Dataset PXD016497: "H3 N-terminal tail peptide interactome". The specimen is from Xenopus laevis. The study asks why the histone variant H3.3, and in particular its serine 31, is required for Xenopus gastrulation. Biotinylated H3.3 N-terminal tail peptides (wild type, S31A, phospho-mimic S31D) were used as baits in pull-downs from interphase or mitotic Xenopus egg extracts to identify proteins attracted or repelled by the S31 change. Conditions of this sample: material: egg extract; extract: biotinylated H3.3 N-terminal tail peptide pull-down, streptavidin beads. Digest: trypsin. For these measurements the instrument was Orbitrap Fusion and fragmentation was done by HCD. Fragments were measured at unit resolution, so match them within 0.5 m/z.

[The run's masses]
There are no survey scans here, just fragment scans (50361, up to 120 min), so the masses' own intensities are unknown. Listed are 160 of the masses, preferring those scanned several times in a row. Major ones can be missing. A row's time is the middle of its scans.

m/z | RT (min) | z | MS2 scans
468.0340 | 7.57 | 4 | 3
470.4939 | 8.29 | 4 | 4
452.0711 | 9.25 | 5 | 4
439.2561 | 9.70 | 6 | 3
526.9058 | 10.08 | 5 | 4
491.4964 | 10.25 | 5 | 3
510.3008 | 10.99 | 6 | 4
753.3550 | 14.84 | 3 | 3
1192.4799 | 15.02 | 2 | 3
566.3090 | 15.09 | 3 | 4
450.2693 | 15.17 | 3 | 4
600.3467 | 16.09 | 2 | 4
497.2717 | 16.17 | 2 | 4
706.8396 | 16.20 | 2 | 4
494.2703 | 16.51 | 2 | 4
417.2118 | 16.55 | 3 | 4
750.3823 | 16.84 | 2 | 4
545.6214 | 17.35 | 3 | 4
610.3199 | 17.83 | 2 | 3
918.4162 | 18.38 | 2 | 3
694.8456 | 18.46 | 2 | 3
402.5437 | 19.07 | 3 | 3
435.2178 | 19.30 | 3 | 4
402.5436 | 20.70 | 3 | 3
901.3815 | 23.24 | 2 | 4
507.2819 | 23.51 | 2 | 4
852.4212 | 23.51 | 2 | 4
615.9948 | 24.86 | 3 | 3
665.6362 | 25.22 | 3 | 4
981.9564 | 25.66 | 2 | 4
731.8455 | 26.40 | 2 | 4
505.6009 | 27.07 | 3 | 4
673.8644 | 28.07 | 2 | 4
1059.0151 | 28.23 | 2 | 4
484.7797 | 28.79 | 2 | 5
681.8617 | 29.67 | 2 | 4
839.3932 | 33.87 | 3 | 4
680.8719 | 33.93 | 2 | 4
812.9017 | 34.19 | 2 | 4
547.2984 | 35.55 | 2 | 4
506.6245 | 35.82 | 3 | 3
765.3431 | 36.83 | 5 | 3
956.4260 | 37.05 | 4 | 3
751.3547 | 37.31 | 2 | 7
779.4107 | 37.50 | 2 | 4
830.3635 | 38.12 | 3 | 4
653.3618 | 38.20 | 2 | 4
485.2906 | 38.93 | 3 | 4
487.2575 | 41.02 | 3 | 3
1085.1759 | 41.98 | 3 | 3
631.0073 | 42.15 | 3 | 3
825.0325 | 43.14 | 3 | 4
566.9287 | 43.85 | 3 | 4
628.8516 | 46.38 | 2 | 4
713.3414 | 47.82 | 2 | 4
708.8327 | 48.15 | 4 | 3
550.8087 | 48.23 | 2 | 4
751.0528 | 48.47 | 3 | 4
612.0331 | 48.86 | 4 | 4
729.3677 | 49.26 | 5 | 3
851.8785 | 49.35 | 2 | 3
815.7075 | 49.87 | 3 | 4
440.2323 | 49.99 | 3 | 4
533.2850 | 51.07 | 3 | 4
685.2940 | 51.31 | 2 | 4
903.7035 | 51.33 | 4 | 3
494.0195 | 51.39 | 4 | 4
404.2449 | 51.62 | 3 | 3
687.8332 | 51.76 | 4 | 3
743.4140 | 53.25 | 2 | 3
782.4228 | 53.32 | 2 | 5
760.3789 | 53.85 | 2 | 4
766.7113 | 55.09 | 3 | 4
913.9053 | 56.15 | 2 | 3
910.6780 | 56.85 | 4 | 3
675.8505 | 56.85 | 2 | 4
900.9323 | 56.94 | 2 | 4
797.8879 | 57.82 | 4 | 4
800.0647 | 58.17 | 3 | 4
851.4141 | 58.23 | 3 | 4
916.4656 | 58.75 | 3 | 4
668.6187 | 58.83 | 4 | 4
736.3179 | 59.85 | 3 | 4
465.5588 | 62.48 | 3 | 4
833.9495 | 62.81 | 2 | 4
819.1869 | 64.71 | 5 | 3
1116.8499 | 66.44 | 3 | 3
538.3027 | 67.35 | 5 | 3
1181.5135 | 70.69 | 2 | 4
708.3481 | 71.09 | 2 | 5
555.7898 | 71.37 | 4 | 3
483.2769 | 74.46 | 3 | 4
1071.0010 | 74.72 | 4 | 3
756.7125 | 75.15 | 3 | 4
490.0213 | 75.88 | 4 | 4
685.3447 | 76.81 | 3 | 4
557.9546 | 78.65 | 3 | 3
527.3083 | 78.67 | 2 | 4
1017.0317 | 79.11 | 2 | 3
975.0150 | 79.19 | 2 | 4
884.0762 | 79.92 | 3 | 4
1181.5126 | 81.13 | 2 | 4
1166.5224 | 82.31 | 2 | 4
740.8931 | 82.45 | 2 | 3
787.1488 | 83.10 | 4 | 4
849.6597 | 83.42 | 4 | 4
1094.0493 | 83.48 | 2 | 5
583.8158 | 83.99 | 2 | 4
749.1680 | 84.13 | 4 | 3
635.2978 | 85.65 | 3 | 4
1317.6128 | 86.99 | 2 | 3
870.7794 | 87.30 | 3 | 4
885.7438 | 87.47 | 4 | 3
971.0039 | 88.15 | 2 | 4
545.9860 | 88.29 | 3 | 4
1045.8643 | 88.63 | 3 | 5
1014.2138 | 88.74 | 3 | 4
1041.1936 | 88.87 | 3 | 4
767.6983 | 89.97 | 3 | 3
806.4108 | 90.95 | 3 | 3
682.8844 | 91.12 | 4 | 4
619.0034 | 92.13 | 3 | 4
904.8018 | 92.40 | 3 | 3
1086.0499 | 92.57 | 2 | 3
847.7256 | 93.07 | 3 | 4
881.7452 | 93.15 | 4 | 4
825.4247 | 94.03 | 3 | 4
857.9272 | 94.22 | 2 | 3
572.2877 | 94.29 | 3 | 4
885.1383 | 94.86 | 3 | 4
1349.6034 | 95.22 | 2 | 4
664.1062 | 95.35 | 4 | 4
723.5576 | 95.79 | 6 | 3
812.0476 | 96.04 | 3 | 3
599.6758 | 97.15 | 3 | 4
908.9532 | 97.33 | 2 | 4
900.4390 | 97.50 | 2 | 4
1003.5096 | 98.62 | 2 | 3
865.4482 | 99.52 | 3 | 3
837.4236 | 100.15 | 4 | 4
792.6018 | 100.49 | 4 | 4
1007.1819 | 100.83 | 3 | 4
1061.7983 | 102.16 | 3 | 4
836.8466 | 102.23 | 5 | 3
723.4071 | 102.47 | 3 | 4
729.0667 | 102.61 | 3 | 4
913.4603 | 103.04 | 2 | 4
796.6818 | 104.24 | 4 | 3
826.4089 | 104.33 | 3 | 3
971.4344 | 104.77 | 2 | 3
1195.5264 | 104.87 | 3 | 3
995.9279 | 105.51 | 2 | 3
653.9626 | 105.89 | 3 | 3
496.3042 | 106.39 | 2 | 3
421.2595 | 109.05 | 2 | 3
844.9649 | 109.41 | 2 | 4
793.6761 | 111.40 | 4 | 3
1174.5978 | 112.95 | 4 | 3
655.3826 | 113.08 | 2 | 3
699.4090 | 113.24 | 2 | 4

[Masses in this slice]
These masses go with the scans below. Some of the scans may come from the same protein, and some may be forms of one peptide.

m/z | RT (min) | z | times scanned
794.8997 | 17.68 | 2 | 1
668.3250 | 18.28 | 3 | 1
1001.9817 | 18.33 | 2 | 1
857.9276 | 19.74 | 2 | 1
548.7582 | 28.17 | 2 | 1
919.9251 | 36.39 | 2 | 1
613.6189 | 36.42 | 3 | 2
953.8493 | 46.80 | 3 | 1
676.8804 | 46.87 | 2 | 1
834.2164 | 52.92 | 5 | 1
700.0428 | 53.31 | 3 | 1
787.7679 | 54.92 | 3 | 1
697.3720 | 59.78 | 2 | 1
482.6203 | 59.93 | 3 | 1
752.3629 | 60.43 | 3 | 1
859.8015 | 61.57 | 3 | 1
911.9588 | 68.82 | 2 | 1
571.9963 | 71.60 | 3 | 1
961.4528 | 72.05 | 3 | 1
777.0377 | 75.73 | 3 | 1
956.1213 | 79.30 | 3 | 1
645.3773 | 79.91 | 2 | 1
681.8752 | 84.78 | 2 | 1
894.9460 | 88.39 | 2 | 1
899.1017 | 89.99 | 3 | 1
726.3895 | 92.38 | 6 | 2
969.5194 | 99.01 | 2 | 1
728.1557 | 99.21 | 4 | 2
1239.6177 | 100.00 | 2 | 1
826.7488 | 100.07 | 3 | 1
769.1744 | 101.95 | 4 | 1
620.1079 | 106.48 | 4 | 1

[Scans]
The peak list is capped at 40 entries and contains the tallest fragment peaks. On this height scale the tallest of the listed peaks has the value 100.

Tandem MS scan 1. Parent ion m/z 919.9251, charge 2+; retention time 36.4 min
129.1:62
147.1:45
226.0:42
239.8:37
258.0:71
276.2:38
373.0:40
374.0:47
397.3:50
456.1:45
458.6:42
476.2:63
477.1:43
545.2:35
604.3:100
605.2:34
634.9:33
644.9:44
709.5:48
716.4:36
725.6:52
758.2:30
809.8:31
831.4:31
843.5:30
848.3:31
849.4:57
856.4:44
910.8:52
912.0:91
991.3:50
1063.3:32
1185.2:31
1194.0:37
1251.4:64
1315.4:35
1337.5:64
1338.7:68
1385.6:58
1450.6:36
Fragment matches: [(147.1, "y1"), (276.2, "y2"), (476.2, "y4"), (604.3, "y5"), (848.3, "y7"), (1337.5, "y13"), (373.0, "b3"), (991.3, "b10"), (1450.6, "b14"), (129.1, "y1-H2O"), (910.8, "precursor-H2O(2+)"), (605.2, "y5+i")]
Leading candidate: KDEESGGSSNPFQSLEK (very high)
Protein: Coatomer subunit gamma (XELAEV_18024004mg, A0A974HPU5)

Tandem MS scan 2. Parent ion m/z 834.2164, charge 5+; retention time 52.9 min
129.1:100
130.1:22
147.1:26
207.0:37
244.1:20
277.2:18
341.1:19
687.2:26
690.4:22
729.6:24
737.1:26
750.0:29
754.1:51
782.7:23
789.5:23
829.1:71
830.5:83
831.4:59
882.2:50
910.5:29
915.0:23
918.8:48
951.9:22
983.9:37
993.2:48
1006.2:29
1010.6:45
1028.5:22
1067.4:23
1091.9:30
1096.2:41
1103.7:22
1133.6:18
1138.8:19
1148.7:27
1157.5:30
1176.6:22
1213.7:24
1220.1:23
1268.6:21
Fragment matches: none
Leading candidate: unknown

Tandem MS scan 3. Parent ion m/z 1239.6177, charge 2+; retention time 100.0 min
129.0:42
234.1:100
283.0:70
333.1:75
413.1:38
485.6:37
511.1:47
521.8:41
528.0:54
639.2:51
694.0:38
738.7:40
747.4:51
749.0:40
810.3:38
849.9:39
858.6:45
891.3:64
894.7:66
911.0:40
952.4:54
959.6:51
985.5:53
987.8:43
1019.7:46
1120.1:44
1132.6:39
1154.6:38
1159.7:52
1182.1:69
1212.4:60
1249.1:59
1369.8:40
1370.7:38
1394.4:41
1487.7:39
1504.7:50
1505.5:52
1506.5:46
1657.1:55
Fragment matches: [(234.1, "y2"), (333.1, "y3"), (747.4, "y7"), (891.3, "y9"), (1019.7, "y10"), (1132.6, "y11"), (1504.7, "y15"), (528.0, "b6"), (129.0, "y1-H2O"), (511.1, "b6-NH3"), (639.2, "b7-NH3"), (810.3, "b9-NH3")]
Leading candidate: ANADGVQGNFSGDLLQSGGMLIVSK (high)
Protein: Prostamide/prostaglandin F synthase (prxl2b, Q6AZG8)

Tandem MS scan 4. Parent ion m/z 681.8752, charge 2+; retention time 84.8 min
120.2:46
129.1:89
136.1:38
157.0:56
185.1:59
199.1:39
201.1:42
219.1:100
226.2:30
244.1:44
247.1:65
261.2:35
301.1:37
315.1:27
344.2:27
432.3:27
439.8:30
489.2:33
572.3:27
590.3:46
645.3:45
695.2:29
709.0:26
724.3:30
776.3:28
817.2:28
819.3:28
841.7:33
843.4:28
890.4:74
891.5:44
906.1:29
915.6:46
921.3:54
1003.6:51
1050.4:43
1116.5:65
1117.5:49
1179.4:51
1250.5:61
Fragment matches: [(432.3, "y4"), (489.2, "y5"), (590.3, "y6"), (776.3, "y7"), (890.4, "y8"), (1003.6, "y9"), (1116.5, "y10"), (247.1, "b2"), (129.1, "y1-H2O"), (572.3, "y6-H2O"), (219.1, "a2"), (891.5, "y8+i")]
Leading candidate: FVLINWTGEGVK (very high)
Protein: Drebrin-like protein B (dbnl-b, Q6GM14)

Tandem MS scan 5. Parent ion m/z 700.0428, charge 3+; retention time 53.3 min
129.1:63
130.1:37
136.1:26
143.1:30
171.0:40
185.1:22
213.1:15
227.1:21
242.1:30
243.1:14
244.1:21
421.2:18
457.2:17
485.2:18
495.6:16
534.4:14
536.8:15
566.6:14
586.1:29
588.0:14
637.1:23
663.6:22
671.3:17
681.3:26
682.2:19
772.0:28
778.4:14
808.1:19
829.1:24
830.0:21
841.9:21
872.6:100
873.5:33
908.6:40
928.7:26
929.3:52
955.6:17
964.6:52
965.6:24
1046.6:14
Fragment matches: [(663.6, "y11(2+)"), (829.1, "y14(2+)"), (872.6, "y15(2+)"), (929.3, "y16(2+)"), (964.6, "y17(2+)"), (171.0, "b2"), (242.1, "b3"), (772.0, "y13(2+) or b8")]
Leading candidate: GLALSNSEVIRQVHNSFAR (high)
Protein: Ubiquitin carboxyl-terminal hydrolase (uchl5.L, Q0D260)

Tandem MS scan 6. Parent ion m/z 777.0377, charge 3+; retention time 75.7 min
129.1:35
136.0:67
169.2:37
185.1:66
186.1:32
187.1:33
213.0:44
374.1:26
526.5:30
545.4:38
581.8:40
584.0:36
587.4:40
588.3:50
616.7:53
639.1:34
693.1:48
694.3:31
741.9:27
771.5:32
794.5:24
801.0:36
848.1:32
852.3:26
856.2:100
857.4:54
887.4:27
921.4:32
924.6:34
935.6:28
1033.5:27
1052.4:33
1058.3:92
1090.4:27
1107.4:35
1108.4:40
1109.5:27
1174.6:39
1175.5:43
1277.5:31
Fragment matches: [(693.1, "y5"), (856.2, "y6"), (1052.4, "y8"), (526.5, "y8(2+)"), (935.6, "b8"), (1107.4, "b10"), (1277.5, "b12"), (639.1, "b12(2+)"), (921.4, "b17(2+)"), (1090.4, "b10-NH3"), (136.0, "imm(Y)"), (857.4, "y6+i")]
Leading candidate: QGFSTREEGDLGPVYGFQWR (high)
Protein: Thymidylate synthase (tyms.L, A1L2V6)

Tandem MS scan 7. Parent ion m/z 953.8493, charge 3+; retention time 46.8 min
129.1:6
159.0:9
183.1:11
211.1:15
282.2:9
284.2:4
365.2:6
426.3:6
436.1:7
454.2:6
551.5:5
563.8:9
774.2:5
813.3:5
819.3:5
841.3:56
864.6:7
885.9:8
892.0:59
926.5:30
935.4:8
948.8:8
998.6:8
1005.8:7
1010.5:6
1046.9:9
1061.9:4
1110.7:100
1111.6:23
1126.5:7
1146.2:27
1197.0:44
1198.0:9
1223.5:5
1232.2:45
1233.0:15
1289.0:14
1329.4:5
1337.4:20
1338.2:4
Fragment matches: [(1126.5, "y10"), (563.8, "y10(2+)"), (841.3, "y15(2+)"), (1005.8, "y18(2+)"), (1061.9, "y19(2+)"), (1110.7, "y20(2+)"), (1146.2, "y21(2+)"), (1197.0, "y22(2+)"), (1232.2, "y23(2+)"), (1289.0, "y24(2+)"), (1337.4, "y25(2+)"), (892.0, "y25(3+)"), (284.2, "b3"), (129.1, "y1-H2O"), (551.5, "b6-H2O"), (159.0, "a2")]
Leading candidate: SVPLATAPIAEQRADNVPTATVRQPEK (high)
Protein: Coatomer subunit gamma (XELAEV_18024004mg, A0A974HPU5)

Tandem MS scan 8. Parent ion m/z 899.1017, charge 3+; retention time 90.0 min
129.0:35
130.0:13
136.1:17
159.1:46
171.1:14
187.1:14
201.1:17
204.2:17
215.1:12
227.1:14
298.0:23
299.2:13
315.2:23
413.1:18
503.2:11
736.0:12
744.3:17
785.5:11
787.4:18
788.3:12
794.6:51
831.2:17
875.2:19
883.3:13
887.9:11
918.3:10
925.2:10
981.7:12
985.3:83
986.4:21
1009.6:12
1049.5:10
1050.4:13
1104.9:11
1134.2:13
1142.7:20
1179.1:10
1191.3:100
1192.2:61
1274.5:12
Fragment matches: [(744.3, "y6"), (985.3, "y18(2+)"), (1049.5, "y19(2+)"), (1142.7, "y21(2+)"), (1191.3, "y22(2+)"), (794.6, "y22(3+)"), (315.2, "b2"), (129.0, "y1-H2O"), (201.1, "y2-NH3"), (298.0, "b2-NH3"), (159.1, "imm(W)")]
Leading candidate: WQPGEEPAGSVVQDSRLDTMFFAK (low)
Protein: a variant or close relative of Ubiquitin carboxyl-terminal hydrolase (uchl5.L, Q0D260), if the peptide is right

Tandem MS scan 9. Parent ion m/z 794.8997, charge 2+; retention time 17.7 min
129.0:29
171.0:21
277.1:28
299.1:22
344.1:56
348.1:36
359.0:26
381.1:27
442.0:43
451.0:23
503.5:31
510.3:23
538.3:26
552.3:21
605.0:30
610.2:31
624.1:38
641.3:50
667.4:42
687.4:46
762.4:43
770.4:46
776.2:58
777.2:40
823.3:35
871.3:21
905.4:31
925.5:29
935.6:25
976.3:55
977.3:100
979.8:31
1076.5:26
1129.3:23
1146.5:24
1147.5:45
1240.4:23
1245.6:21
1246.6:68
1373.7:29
Fragment matches: [(348.1, "y3"), (776.2, "y8"), (905.4, "y9"), (976.3, "y10"), (538.3, "y11(2+)"), (1146.5, "y12"), (1245.6, "y13"), (1373.7, "y14"), (687.4, "y14(2+)"), (344.1, "b3"), (129.0, "y1-H2O")]
Leading candidate: SQQVAVAEAGSNVNSK (very high)
Protein: Zinc finger protein 182 isoform X1 (znf250.S, A0A8J0VLA2)

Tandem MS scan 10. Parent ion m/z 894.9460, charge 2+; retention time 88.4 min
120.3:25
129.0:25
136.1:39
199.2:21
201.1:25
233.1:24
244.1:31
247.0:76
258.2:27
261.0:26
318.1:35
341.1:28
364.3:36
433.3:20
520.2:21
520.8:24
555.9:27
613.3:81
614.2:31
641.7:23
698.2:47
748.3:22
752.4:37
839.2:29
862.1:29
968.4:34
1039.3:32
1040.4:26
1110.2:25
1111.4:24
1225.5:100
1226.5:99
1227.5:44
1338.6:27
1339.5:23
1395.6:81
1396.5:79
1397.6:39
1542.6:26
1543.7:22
Fragment matches: [(247.0, "y2"), (364.3, "b3"), (752.4, "b6"), (839.2, "b7"), (968.4, "b8"), (1039.3, "b9"), (520.2, "b9(2+)"), (555.9, "b10(2+)"), (1225.5, "b11"), (613.3, "b11(2+)"), (1338.6, "b12"), (1395.6, "b13"), (698.2, "b13(2+)"), (1542.6, "b14"), (199.2, "a2"), (136.1, "imm(Y)"), (1040.4, "b9+i"), (1339.5, "b12+i"), (1396.5, "b13+i"), (1543.7, "b14+i")]
Leading candidate: ILHPQYSEAADLGFLD (very high)
Protein: Ubiquitin-like protein 4A (ubl4a, Q0D261)

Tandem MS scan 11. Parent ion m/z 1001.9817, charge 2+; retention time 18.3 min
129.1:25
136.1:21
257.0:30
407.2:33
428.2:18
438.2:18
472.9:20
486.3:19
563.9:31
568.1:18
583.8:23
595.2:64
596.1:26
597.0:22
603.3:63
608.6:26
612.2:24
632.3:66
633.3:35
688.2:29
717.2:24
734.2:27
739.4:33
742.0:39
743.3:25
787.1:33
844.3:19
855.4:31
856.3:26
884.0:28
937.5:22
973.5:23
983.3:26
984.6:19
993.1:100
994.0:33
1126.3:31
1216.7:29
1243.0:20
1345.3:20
Fragment matches: [(438.2, "y3"), (1216.7, "y12"), (1345.3, "y13"), (937.5, "y18(2+)"), (787.1, "b7"), (844.3, "b8"), (1126.3, "b11"), (563.9, "b11(2+)"), (612.2, "b12(2+)"), (129.1, "y1-H2O"), (257.0, "y2-H2O"), (993.1, "precursor-H2O(2+)"), (136.1, "imm(Y)")]
Leading candidate: ESNRGNEGPQGPVGSVYQK (high)
Protein: Drebrin-like protein B (dbnl-b, Q6GM14)

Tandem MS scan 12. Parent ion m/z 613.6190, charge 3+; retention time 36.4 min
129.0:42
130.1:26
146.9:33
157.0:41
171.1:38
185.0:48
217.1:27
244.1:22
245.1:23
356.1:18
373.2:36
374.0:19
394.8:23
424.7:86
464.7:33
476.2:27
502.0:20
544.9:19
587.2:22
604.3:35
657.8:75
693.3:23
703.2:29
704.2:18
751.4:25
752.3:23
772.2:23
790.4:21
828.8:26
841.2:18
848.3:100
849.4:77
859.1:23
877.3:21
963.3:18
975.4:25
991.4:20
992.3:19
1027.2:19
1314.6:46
The same neutral mass as scan 1, in a different charge state and at about the same time. Shared peaks include that scan's b3, b10, y1, y4, y5 and y7.
Fragment matches: [(146.9, "y1"), (476.2, "y4"), (604.3, "y5"), (751.4, "y6"), (848.3, "y7"), (424.7, "y7(2+)"), (244.1, "b2"), (373.2, "b3"), (703.2, "b7"), (790.4, "b8"), (877.3, "b9"), (991.4, "b10"), (544.9, "b11(2+)"), (129.0, "y1-H2O"), (587.2, "y5-NH3"), (356.1, "b3-NH3"), (772.2, "b8-H2O")]
Leading candidate: KDEESGGSSNPFQSLEK (very high)
Protein: Coatomer subunit gamma (XELAEV_18024004mg, A0A974HPU5)

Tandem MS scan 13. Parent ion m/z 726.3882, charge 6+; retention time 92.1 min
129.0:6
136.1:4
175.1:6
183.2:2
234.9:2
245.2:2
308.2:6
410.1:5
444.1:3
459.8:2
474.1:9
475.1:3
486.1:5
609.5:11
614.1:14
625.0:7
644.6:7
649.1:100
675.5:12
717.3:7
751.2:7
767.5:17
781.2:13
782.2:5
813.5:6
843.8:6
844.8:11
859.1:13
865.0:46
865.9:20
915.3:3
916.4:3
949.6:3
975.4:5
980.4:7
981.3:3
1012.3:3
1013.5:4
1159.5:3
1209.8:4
Fragment matches: none
Leading candidate: unidentified

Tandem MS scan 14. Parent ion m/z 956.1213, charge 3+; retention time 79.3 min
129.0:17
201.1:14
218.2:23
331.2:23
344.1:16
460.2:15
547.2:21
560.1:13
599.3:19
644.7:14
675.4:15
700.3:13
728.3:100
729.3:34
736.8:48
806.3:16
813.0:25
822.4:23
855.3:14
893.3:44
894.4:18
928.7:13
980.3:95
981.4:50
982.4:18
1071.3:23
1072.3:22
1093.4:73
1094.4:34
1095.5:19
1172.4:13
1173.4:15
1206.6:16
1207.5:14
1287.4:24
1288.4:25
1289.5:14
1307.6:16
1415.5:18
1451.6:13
Fragment matches: [(218.2, "y2"), (331.2, "y3"), (460.2, "y4"), (547.2, "y5"), (675.4, "y6"), (806.3, "y7"), (893.3, "y8"), (980.3, "y9"), (1093.4, "y10"), (1206.6, "y11"), (1307.6, "y12"), (1451.6, "y14"), (599.3, "b5"), (728.3, "b6"), (1071.3, "b9"), (1172.4, "b10"), (1287.4, "b11"), (644.7, "b11(2+)"), (1415.5, "b12"), (736.8, "b13(2+)"), (129.0, "a1 or y1-H2O"), (822.4, "b15-NH3(2+) or b15-H2O(2+)"), (729.3, "b6+i"), (894.4, "y8+i"), (981.4, "y9+i"), (1094.4, "y10+i"), (1207.5, "y11+i")]
Leading candidate: RIAEEEPMDTDQGSTLLSSMQSEIAK (very high)
Protein: Ubiquitin carboxyl-terminal hydrolase (uchl5.L, Q0D260)

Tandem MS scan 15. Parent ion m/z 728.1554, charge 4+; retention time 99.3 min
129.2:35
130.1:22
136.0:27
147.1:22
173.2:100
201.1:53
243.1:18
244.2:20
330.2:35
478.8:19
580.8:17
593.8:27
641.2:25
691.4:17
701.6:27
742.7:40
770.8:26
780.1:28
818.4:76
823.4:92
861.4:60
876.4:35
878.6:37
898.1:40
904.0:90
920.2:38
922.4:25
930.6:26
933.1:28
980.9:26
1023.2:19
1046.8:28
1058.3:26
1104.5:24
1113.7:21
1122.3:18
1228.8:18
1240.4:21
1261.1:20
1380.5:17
Fragment matches: [(147.1, "y1"), (818.4, "y7"), (922.4, "y16(2+)"), (742.7, "y19(3+)"), (780.1, "y20(3+)"), (823.4, "y21(3+)"), (904.0, "y23(3+)"), (201.1, "b2"), (330.2, "b3"), (1046.8, "b18(2+)"), (129.2, "y1-H2O"), (173.2, "a2"), (1104.5, "y19-NH3(2+) or y19-H2O(2+)"), (136.0, "imm(Y)")]
Leading candidate: SLELELLRLEKETADITHPLYLGQK (high)
Protein: HAUS augmin like complex subunit 2 L homeolog (haus2.L, Q6INL9)

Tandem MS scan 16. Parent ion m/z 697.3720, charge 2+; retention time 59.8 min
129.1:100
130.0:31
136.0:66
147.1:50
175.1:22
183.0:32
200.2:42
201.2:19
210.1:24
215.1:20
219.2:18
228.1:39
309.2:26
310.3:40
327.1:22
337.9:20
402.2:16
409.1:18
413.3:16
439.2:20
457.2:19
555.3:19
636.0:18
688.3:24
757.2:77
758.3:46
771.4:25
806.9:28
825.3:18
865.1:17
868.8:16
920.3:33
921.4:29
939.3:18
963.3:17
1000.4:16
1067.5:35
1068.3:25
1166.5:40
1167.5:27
Fragment matches: [(147.1, "y1"), (402.2, "y4"), (757.2, "y7"), (920.3, "y8"), (1067.5, "y9"), (1166.5, "y10"), (228.1, "b2"), (327.1, "b3"), (129.1, "y1-H2O"), (210.1, "b2-H2O"), (309.2, "b3-H2O"), (310.3, "b3-NH3"), (457.2, "b4-NH3"), (200.2, "a2"), (688.3, "precursor-H2O(2+)"), (136.0, "imm(Y)"), (758.3, "y7+i"), (1068.3, "y9+i"), (1167.5, "y10+i")]
Leading candidate: QVVFYPEEGVVK (very high)
Protein: Echinoderm microtubule associated protein like 1 S homeolog isoform X1 (eml1.S, A0A8J0TMQ6)

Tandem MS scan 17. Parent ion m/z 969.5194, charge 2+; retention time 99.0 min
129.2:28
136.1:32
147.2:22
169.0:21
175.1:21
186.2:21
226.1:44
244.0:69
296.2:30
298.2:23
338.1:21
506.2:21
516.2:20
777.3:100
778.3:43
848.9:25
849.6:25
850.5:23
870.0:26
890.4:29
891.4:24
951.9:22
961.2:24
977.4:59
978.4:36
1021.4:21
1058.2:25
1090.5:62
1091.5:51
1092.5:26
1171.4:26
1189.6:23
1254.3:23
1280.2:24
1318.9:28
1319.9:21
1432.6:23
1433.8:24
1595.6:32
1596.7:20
Fragment matches: [(175.1, "y1"), (338.1, "y2"), (777.3, "y6"), (890.4, "y7"), (977.4, "y8"), (1090.5, "y9"), (1189.6, "y10"), (1432.6, "y12"), (1595.6, "y13"), (244.0, "b3"), (506.2, "b5"), (136.1, "imm(Y)"), (778.3, "y6+i"), (978.4, "y8+i"), (1091.5, "y9+i"), (1433.8, "y12+i"), (1596.7, "y13+i")]
Leading candidate: ATAVYDQVLSIPTQLYR (very high)
Protein: Pre-mRNA-processing factor 39 (XELAEV_18022113mg, A0A974HN50)

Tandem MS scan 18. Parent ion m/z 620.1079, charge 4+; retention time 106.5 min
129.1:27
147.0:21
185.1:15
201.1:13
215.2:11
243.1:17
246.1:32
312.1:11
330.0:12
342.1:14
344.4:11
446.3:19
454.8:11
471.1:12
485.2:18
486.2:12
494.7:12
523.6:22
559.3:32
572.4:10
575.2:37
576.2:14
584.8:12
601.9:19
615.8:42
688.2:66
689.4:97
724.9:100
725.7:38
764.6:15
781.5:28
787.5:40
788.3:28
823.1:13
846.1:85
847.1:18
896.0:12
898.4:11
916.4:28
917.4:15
Fragment matches: [(147.0, "y1"), (246.1, "y2"), (446.3, "y4"), (575.2, "y5"), (688.2, "y6"), (787.5, "y7"), (916.4, "y8"), (471.1, "b4"), (559.3, "b10(2+)"), (689.4, "b12(2+)"), (724.9, "b13(2+)"), (781.5, "b14(2+)"), (846.1, "b15(2+)"), (896.0, "b16(2+)"), (129.1, "y1-H2O"), (898.4, "y8-H2O"), (576.2, "y5+i"), (917.4, "y8+i")]
Leading candidate: KINDKNPHVAIFALEVLESIVK (very high)
Protein: Hepatocyte growth factor-regulated tyrosine kinase substrate (hgs.L, Q7ZX24)

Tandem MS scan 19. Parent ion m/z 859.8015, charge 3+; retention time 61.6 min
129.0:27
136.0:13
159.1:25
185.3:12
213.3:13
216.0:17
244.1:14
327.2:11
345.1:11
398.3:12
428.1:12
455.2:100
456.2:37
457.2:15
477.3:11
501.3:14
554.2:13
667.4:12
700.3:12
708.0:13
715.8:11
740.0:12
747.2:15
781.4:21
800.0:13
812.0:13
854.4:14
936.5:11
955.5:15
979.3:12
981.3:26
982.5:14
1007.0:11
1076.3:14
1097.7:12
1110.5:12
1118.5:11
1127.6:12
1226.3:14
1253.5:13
Fragment matches: [(244.1, "y2"), (455.2, "y5"), (554.2, "y6"), (667.4, "y7"), (781.4, "y8"), (1110.5, "y11"), (812.0, "y16(2+)"), (501.3, "b5"), (854.4, "b8"), (955.5, "b9"), (129.0, "y1-H2O"), (159.1, "a2"), (456.2, "y5+i")]
Leading candidate: SVSNLQKPTPSISQESINLVPGGPK (high)
Protein: Protein PRRC2B-like isoform X1 (LOC108698868, A0A8J1LH59)

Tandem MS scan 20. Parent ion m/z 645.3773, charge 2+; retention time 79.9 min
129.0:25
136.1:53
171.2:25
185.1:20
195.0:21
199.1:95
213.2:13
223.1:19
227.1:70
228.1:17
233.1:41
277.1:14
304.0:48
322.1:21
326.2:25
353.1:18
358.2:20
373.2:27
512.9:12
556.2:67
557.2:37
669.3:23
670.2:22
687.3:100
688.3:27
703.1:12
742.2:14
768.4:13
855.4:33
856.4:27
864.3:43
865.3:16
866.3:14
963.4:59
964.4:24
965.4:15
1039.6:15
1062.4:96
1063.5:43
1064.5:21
Fragment matches: [(556.2, "y6"), (669.3, "y7"), (768.4, "y8"), (855.4, "y9"), (1039.6, "y11"), (322.1, "b3"), (129.0, "y1-H2O"), (233.1, "b2-H2O"), (304.0, "b3-H2O"), (223.1, "a2")]
Leading candidate: YSALSVIPAALGK (very high)
Protein: Prostamide/prostaglandin F synthase (prxl2b, Q6AZG8)

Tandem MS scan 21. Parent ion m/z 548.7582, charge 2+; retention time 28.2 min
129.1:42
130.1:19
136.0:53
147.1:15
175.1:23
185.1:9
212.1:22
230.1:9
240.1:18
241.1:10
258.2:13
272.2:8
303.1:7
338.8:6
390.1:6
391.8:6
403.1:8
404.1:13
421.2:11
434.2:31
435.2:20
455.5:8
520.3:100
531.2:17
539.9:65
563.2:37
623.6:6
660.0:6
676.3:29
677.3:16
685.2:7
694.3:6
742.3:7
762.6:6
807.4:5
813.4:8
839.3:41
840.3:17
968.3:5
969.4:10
Fragment matches: [(175.1, "y1"), (303.1, "y2"), (434.2, "y3"), (563.2, "y4"), (676.3, "y5"), (338.8, "y5(2+)"), (839.3, "y6"), (968.3, "y7"), (258.2, "b2"), (421.2, "b3"), (240.1, "b2-H2O"), (403.1, "b3-H2O"), (404.1, "b3-NH3"), (230.1, "a2"), (539.9, "precursor-H2O(2+)"), (136.0, "imm(Y)"), (677.3, "y5+i"), (840.3, "y6+i")]
Leading candidate: QEYLEMQR (very high)
Protein: Hepatocyte growth factor-regulated tyrosine kinase substrate (hgs.L, Q7ZX24)

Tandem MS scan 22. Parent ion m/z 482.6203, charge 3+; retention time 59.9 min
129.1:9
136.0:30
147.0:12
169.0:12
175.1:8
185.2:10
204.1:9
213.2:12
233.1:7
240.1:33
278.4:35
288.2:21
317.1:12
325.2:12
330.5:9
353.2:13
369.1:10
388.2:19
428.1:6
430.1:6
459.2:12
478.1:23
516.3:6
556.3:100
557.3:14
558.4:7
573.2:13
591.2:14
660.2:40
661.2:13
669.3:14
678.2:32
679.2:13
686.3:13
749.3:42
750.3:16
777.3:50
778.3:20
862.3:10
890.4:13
Relative to scan 20, the neutral mass is about 156.10 Da heavier. Shared peaks include that scan's y6 and y7. Moved by the same mass: that scan's b3 to 478.1 (b4 here).
Fragment matches: [(147.0, "y1"), (317.1, "y3"), (388.2, "y4"), (459.2, "y5"), (556.3, "y6"), (278.4, "y6(2+)"), (669.3, "y7"), (428.1, "y9(2+)"), (478.1, "b4"), (240.1, "b4(2+)"), (591.2, "b5"), (678.2, "b6"), (777.3, "b7"), (890.4, "b8"), (573.2, "b5-H2O"), (660.2, "b6-H2O"), (204.1, "y2 or b3(2+)"), (136.0, "imm(Y)"), (557.3, "y6+i"), (679.2, "b6+i"), (778.3, "b7+i")]
Leading candidate: RYSALSVIPAALGK (very high)
Protein: Prostamide/prostaglandin F synthase (prxl2b, Q6AZG8)

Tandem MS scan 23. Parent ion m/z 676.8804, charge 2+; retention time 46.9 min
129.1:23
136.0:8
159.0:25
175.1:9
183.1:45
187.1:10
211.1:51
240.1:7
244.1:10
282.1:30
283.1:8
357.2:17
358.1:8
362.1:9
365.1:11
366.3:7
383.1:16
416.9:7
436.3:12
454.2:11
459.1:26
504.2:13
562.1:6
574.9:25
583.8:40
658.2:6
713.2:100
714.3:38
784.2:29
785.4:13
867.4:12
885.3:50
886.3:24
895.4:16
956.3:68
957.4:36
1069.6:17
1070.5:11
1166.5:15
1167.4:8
Fragment matches: [(175.1, "y1"), (713.2, "y6"), (357.2, "y6(2+)"), (784.2, "y7"), (885.3, "y8"), (956.3, "y9"), (1069.6, "y10"), (1166.5, "y11"), (583.8, "y11(2+)"), (187.1, "b2"), (867.4, "y8-H2O"), (574.9, "y11-H2O(2+)"), (159.0, "a2"), (714.3, "y6+i"), (785.4, "y7+i"), (886.3, "y8+i"), (957.4, "y9+i"), (1070.5, "y10+i"), (1167.4, "y11+i")]
Leading candidate: SVPLATAPIAEQR (very high)
Protein: Coatomer subunit gamma (XELAEV_18024004mg, A0A974HPU5)

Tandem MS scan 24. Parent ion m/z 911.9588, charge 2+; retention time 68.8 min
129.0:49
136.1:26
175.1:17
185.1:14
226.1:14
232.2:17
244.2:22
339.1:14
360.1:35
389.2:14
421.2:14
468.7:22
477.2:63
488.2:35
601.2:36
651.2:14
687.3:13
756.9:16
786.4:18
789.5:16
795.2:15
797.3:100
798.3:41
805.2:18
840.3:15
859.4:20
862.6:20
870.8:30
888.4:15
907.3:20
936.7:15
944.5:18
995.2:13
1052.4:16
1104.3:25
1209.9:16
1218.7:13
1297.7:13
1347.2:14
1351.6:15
Fragment matches: [(175.1, "y1"), (232.2, "y2"), (360.1, "y3"), (488.2, "y4"), (601.2, "y5"), (797.3, "y7"), (1104.3, "y9"), (477.2, "b4"), (798.3, "y7+i")]
Leading candidate: FESLELC[Trioxidation]RPVLQQGR (high)
Protein: Clathrin heavy chain (cltc.S, A0A8J1MF51)

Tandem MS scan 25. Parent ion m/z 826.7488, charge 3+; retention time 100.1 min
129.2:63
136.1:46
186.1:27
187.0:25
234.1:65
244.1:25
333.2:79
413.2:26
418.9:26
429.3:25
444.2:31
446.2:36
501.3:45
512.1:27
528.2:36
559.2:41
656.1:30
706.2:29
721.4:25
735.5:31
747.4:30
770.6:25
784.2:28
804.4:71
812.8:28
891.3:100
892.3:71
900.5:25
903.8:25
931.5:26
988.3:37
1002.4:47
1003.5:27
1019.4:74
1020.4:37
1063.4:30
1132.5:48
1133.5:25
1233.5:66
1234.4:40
The same neutral mass as scan 3, at another charge and at about the same time. Recurring here: scan 3's b6, y2, y3, y7, y9, y10 and y11.
Fragment matches: [(234.1, "y2"), (333.2, "y3"), (446.2, "y4"), (559.2, "y5"), (747.4, "y7"), (804.4, "y8"), (891.3, "y9"), (1019.4, "y10"), (1132.5, "y11"), (186.1, "b2"), (528.2, "b6"), (656.1, "b7"), (1233.5, "b13"), (1002.4, "y10-NH3"), (721.4, "b15-H2O(2+)"), (129.2, "b3(2+) or y1-H2O"), (429.3, "y4-NH3 or b5"), (892.3, "y9+i"), (1003.5, "y10-NH3+i"), (1020.4, "y10+i"), (1133.5, "y11+i"), (1234.4, "b13+i")]
Leading candidate: ANADGVQGNFSGDLLQSGGMLIVSK (very high)
Protein: Prostamide/prostaglandin F synthase (prxl2b, Q6AZG8)

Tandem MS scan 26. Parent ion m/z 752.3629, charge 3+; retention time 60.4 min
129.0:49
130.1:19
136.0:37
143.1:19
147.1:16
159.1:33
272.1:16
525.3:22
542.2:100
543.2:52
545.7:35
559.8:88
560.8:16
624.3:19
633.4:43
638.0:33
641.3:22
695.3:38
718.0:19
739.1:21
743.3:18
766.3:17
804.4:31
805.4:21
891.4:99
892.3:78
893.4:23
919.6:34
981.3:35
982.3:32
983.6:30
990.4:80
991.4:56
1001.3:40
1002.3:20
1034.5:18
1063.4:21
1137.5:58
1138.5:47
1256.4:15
Fragment matches: [(542.2, "y5"), (641.3, "y6"), (804.4, "y7"), (891.4, "y8"), (990.4, "y9"), (1137.5, "y10"), (638.0, "y11(2+)"), (919.6, "y16(2+)"), (983.6, "y17(2+)"), (1034.5, "y18(2+)"), (981.3, "b9"), (559.8, "b10(2+)"), (633.4, "b11(2+)"), (272.1, "b3-H2O"), (624.3, "b11-H2O(2+) or y6-NH3"), (136.0, "imm(Y)"), (991.4, "y9+i"), (1138.5, "y10+i")]
Leading candidate: STTKDDDAFHFVSYVPVNGR (high)
Protein: Ubiquitin carboxyl-terminal hydrolase (uchl5.L, Q0D260)

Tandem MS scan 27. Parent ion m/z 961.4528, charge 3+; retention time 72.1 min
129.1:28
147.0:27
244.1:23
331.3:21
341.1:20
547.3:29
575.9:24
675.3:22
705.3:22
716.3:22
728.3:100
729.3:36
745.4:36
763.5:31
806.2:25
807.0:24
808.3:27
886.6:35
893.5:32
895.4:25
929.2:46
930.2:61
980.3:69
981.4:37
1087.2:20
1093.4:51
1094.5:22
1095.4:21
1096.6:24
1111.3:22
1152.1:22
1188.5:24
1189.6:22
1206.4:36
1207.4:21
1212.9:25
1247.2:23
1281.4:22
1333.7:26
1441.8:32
Compared with scan 14, the neutral mass is about 15.99 Da heavier. Recurring here: scan 14's y3, y5, y6, y7, y8, y9, y10 and y11. Moved by the same mass: scan 14's b9 to 1087.2.
Fragment matches: [(147.0, "y1"), (331.3, "y3"), (547.3, "y5"), (675.3, "y6"), (806.2, "y7"), (893.5, "y8"), (980.3, "y9"), (1093.4, "y10"), (1206.4, "y11"), (341.1, "b3"), (728.3, "b6"), (1087.2, "b9"), (716.3, "b12(2+)"), (895.4, "b16(2+)"), (808.3, "b7-NH3"), (886.6, "b16-H2O(2+)"), (129.1, "a1 or y1-H2O"), (1188.5, "b10 or y11-H2O"), (729.3, "b6+i"), (981.4, "y9+i"), (1094.5, "y10+i"), (1207.4, "y11+i")]
Leading candidate: RIAEEEPM[Oxidation]DTDQGSTLLSSMQSEIAK (very high)
Protein: Ubiquitin carboxyl-terminal hydrolase (uchl5.L, Q0D260)

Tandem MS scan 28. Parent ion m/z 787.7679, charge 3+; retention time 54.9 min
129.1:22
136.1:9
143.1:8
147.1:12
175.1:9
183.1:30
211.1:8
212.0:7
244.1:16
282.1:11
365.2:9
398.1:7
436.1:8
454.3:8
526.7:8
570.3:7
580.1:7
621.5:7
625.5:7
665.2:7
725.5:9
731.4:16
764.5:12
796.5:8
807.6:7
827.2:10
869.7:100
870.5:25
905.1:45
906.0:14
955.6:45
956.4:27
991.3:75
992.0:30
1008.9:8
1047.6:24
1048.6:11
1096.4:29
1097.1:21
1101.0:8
Fragment matches: [(175.1, "y1"), (827.2, "y8"), (764.5, "y14(2+)"), (869.7, "y16(2+)"), (580.1, "y16(3+)"), (905.1, "y17(2+)"), (955.6, "y18(2+)"), (991.3, "y19(2+)"), (1047.6, "y20(2+)"), (1096.4, "y21(2+)"), (731.4, "y21(3+)"), (143.1, "a2")]
Leading candidate: AVPLATAPIAEQRTDNVPAATVR (high)
Protein: a variant or close relative of Coatomer subunit gamma (XELAEV_18024004mg, A0A974HPU5)

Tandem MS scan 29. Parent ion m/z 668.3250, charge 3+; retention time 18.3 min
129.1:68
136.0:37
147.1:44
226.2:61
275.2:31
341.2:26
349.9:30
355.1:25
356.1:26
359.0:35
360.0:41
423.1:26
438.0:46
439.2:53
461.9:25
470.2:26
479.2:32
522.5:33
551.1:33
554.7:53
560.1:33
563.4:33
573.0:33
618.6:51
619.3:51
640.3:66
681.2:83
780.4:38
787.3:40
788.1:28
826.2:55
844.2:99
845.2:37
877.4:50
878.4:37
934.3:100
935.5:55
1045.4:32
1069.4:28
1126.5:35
The same neutral mass as scan 11, in a different charge state and at about the same time. The peaks in common include scan 11's b7, b8, b11 and y3.
Fragment matches: [(147.1, "y1"), (275.2, "y2"), (438.0, "y3"), (681.2, "y6"), (341.2, "y6(2+)"), (780.4, "y7"), (877.4, "y8"), (439.2, "y8(2+)"), (934.3, "y9"), (787.3, "b7"), (844.2, "b8"), (423.1, "b8(2+)"), (1069.4, "b10"), (1126.5, "b11"), (470.2, "b4-NH3"), (826.2, "b8-H2O"), (136.0, "imm(Y)"), (845.2, "b8+i"), (935.5, "y9+i")]
Leading candidate: ESNRGNEGPQGPVGSVYQK (very high)
Protein: Drebrin-like protein B (dbnl-b, Q6GM14)

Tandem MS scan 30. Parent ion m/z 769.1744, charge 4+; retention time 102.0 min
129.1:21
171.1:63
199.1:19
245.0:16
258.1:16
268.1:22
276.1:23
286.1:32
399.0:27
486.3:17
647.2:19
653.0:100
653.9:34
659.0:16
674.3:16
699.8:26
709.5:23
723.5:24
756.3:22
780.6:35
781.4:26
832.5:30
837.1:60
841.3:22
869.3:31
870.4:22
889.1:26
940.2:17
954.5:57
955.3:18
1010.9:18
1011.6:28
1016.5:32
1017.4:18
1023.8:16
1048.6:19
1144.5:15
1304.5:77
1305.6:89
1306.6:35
Fragment matches: [(674.3, "y6"), (1304.5, "y11"), (653.0, "y11(2+)"), (709.5, "y12(2+)"), (780.6, "y14(2+)"), (837.1, "y15(2+)"), (199.1, "b2"), (286.1, "b3"), (756.3, "b7"), (869.3, "b8"), (1016.5, "b9"), (1144.5, "b10"), (129.1, "y1-H2O"), (276.1, "y2-H2O"), (486.3, "y4-H2O"), (268.1, "b3-H2O"), (171.1, "a2"), (258.1, "a3"), (870.4, "b8+i"), (1017.4, "b9+i")]
Leading candidate: VVSGRQEIFQEQLAAIPEFKELGPLFK (high)
Protein: a variant or close relative of Coatomer subunit gamma (XELAEV_18024004mg, A0A974HPU5)

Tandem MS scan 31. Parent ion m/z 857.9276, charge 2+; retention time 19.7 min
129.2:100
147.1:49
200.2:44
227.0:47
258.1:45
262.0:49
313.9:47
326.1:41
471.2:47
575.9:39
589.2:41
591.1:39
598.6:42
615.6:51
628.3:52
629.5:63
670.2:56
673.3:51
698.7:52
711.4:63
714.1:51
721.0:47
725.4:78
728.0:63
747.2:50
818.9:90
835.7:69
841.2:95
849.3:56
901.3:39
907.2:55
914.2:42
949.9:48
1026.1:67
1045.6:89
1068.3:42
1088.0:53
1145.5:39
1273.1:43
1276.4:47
Fragment matches: [(147.1, "y1"), (901.3, "y8"), (1045.6, "y10"), (258.1, "b2"), (670.2, "b6"), (129.2, "y1-H2O"), (849.3, "precursor-H2O(2+)")]
Leading candidate: KESPEVSGPALTDEQK (high)
Protein: ADP-ribosylation factor-like protein 6-interacting protein 4 (arl6ip4, Q3KPW4)

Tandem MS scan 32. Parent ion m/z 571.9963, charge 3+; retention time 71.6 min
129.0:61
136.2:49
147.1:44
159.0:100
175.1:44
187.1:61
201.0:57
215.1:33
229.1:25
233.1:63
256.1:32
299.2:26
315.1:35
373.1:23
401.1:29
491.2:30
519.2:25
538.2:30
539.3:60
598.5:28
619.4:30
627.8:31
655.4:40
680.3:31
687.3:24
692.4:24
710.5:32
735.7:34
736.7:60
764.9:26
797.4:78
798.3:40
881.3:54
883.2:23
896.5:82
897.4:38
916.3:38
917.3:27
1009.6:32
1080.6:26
Fragment matches: [(147.1, "y1"), (710.5, "y6"), (797.4, "y7"), (896.5, "y8"), (1009.6, "y9"), (1080.6, "y10"), (627.8, "y12(2+)"), (764.9, "y15(2+)"), (187.1, "b2"), (692.4, "y6-H2O"), (687.3, "b8-H2O"), (159.0, "a2"), (519.2, "a6"), (373.1, "b4 or y3"), (401.1, "b9-H2O(2+) or b9-NH3(2+)"), (798.3, "y7+i"), (897.4, "y8+i")]
Leading candidate: VSSVSSSALVSSLHLLK (very high)
Protein: Coatomer subunit gamma (XELAEV_18024004mg, A0A974HPU5)

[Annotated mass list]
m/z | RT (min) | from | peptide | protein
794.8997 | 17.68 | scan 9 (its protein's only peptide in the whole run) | SQQVAVAEAGSNVNSK | znf250.S (rests on one peptide)
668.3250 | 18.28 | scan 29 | ESNRGNEGPQGPVGSVYQK | dbnl-b
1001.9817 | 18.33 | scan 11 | ESNRGNEGPQGPVGSVYQK | dbnl-b
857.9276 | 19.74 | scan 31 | KESPEVSGPALTDEQK | arl6ip4
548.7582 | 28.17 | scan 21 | QEYLEMQR | hgs.L
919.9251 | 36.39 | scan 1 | KDEESGGSSNPFQSLEK | Coatomer subunit gamma (A0A974HPU5)
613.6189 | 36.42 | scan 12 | KDEESGGSSNPFQSLEK | Coatomer subunit gamma (A0A974HPU5)
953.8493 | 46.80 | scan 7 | SVPLATAPIAEQRADNVPTATVRQPEK | Coatomer subunit gamma (A0A974HPU5)
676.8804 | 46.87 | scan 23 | SVPLATAPIAEQR | Coatomer subunit gamma (A0A974HPU5)
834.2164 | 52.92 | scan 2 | no label | -
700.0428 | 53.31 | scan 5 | GLALSNSEVIRQVHNSFAR | uchl5.L
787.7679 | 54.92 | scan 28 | AVPLATAPIAEQRTDNVPAATVR | a variant or close relative of Coatomer subunit gamma (A0A974HPU5)
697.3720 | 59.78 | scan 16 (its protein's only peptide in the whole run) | QVVFYPEEGVVK | eml1.S (rests on one peptide)
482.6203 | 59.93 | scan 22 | RYSALSVIPAALGK | prxl2b
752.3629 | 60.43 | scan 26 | STTKDDDAFHFVSYVPVNGR | uchl5.L
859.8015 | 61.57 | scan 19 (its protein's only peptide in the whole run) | SVSNLQKPTPSISQESINLVPGGPK | Protein PRRC2B-like isoform X1 (A0A8J1LH59) (rests on one peptide)
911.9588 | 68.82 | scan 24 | FESLELC[Trioxidation]RPVLQQGR | cltc.S
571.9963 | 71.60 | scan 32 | VSSVSSSALVSSLHLLK | Coatomer subunit gamma (A0A974HPU5)
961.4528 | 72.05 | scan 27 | RIAEEEPM[Oxidation]DTDQGSTLLSSMQSEIAK | uchl5.L
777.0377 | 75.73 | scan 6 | QGFSTREEGDLGPVYGFQWR | tyms.L
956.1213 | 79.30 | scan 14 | RIAEEEPMDTDQGSTLLSSMQSEIAK | uchl5.L
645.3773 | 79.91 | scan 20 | YSALSVIPAALGK | prxl2b
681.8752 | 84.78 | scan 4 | FVLINWTGEGVK | dbnl-b
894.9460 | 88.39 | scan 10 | ILHPQYSEAADLGFLD | ubl4a
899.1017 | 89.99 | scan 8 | WQPGEEPAGSVVQDSRLDTMFFAK (uncertain) | a variant or close relative of uchl5.L, if the peptide is right
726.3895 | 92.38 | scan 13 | no label | -
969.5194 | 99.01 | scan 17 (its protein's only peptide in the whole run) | ATAVYDQVLSIPTQLYR | Pre-mRNA-processing factor 39 (A0A974HN50) (rests on one peptide)
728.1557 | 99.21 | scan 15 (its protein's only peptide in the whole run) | SLELELLRLEKETADITHPLYLGQK | haus2.L (rests on one peptide)
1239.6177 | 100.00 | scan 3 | ANADGVQGNFSGDLLQSGGMLIVSK | prxl2b
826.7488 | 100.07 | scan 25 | ANADGVQGNFSGDLLQSGGMLIVSK | prxl2b
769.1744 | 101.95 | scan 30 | VVSGRQEIFQEQLAAIPEFKELGPLFK | a variant or close relative of Coatomer subunit gamma (A0A974HPU5)
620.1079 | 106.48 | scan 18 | KINDKNPHVAIFALEVLESIVK | hgs.L

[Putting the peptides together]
- Scans 1, 7, 12, 23, 28, 30 and 32: 6 peptides of Coatomer subunit gamma (XELAEV_18024004mg, A0A974HPU5) or of its close relatives.
- Scans 3, 20, 22 and 25: 3 peptides of Prostamide/prostaglandin F synthase (prxl2b, Q6AZG8). These scans cover residues 107-120 and 129-153 of its 201 residues.
- Scans 4, 11 and 29: 2 peptides of Drebrin-like protein B (dbnl-b, Q6GM14). These scans cover residues 79-90 and 145-163 of its 376 residues.
- Scans 5, 14, 26 and 27: 3 peptides of Ubiquitin carboxyl-terminal hydrolase (uchl5.L, Q0D260). These scans cover residues 127-145, 155-174 and 241-266 of its 329 residues. Scan 8 may belong here too.
- Scans 18 and 21: 2 peptides of Hepatocyte growth factor-regulated tyrosine kinase substrate (hgs.L, Q7ZX24). These scans cover residues 52-73 and 499-506 of its 751 residues.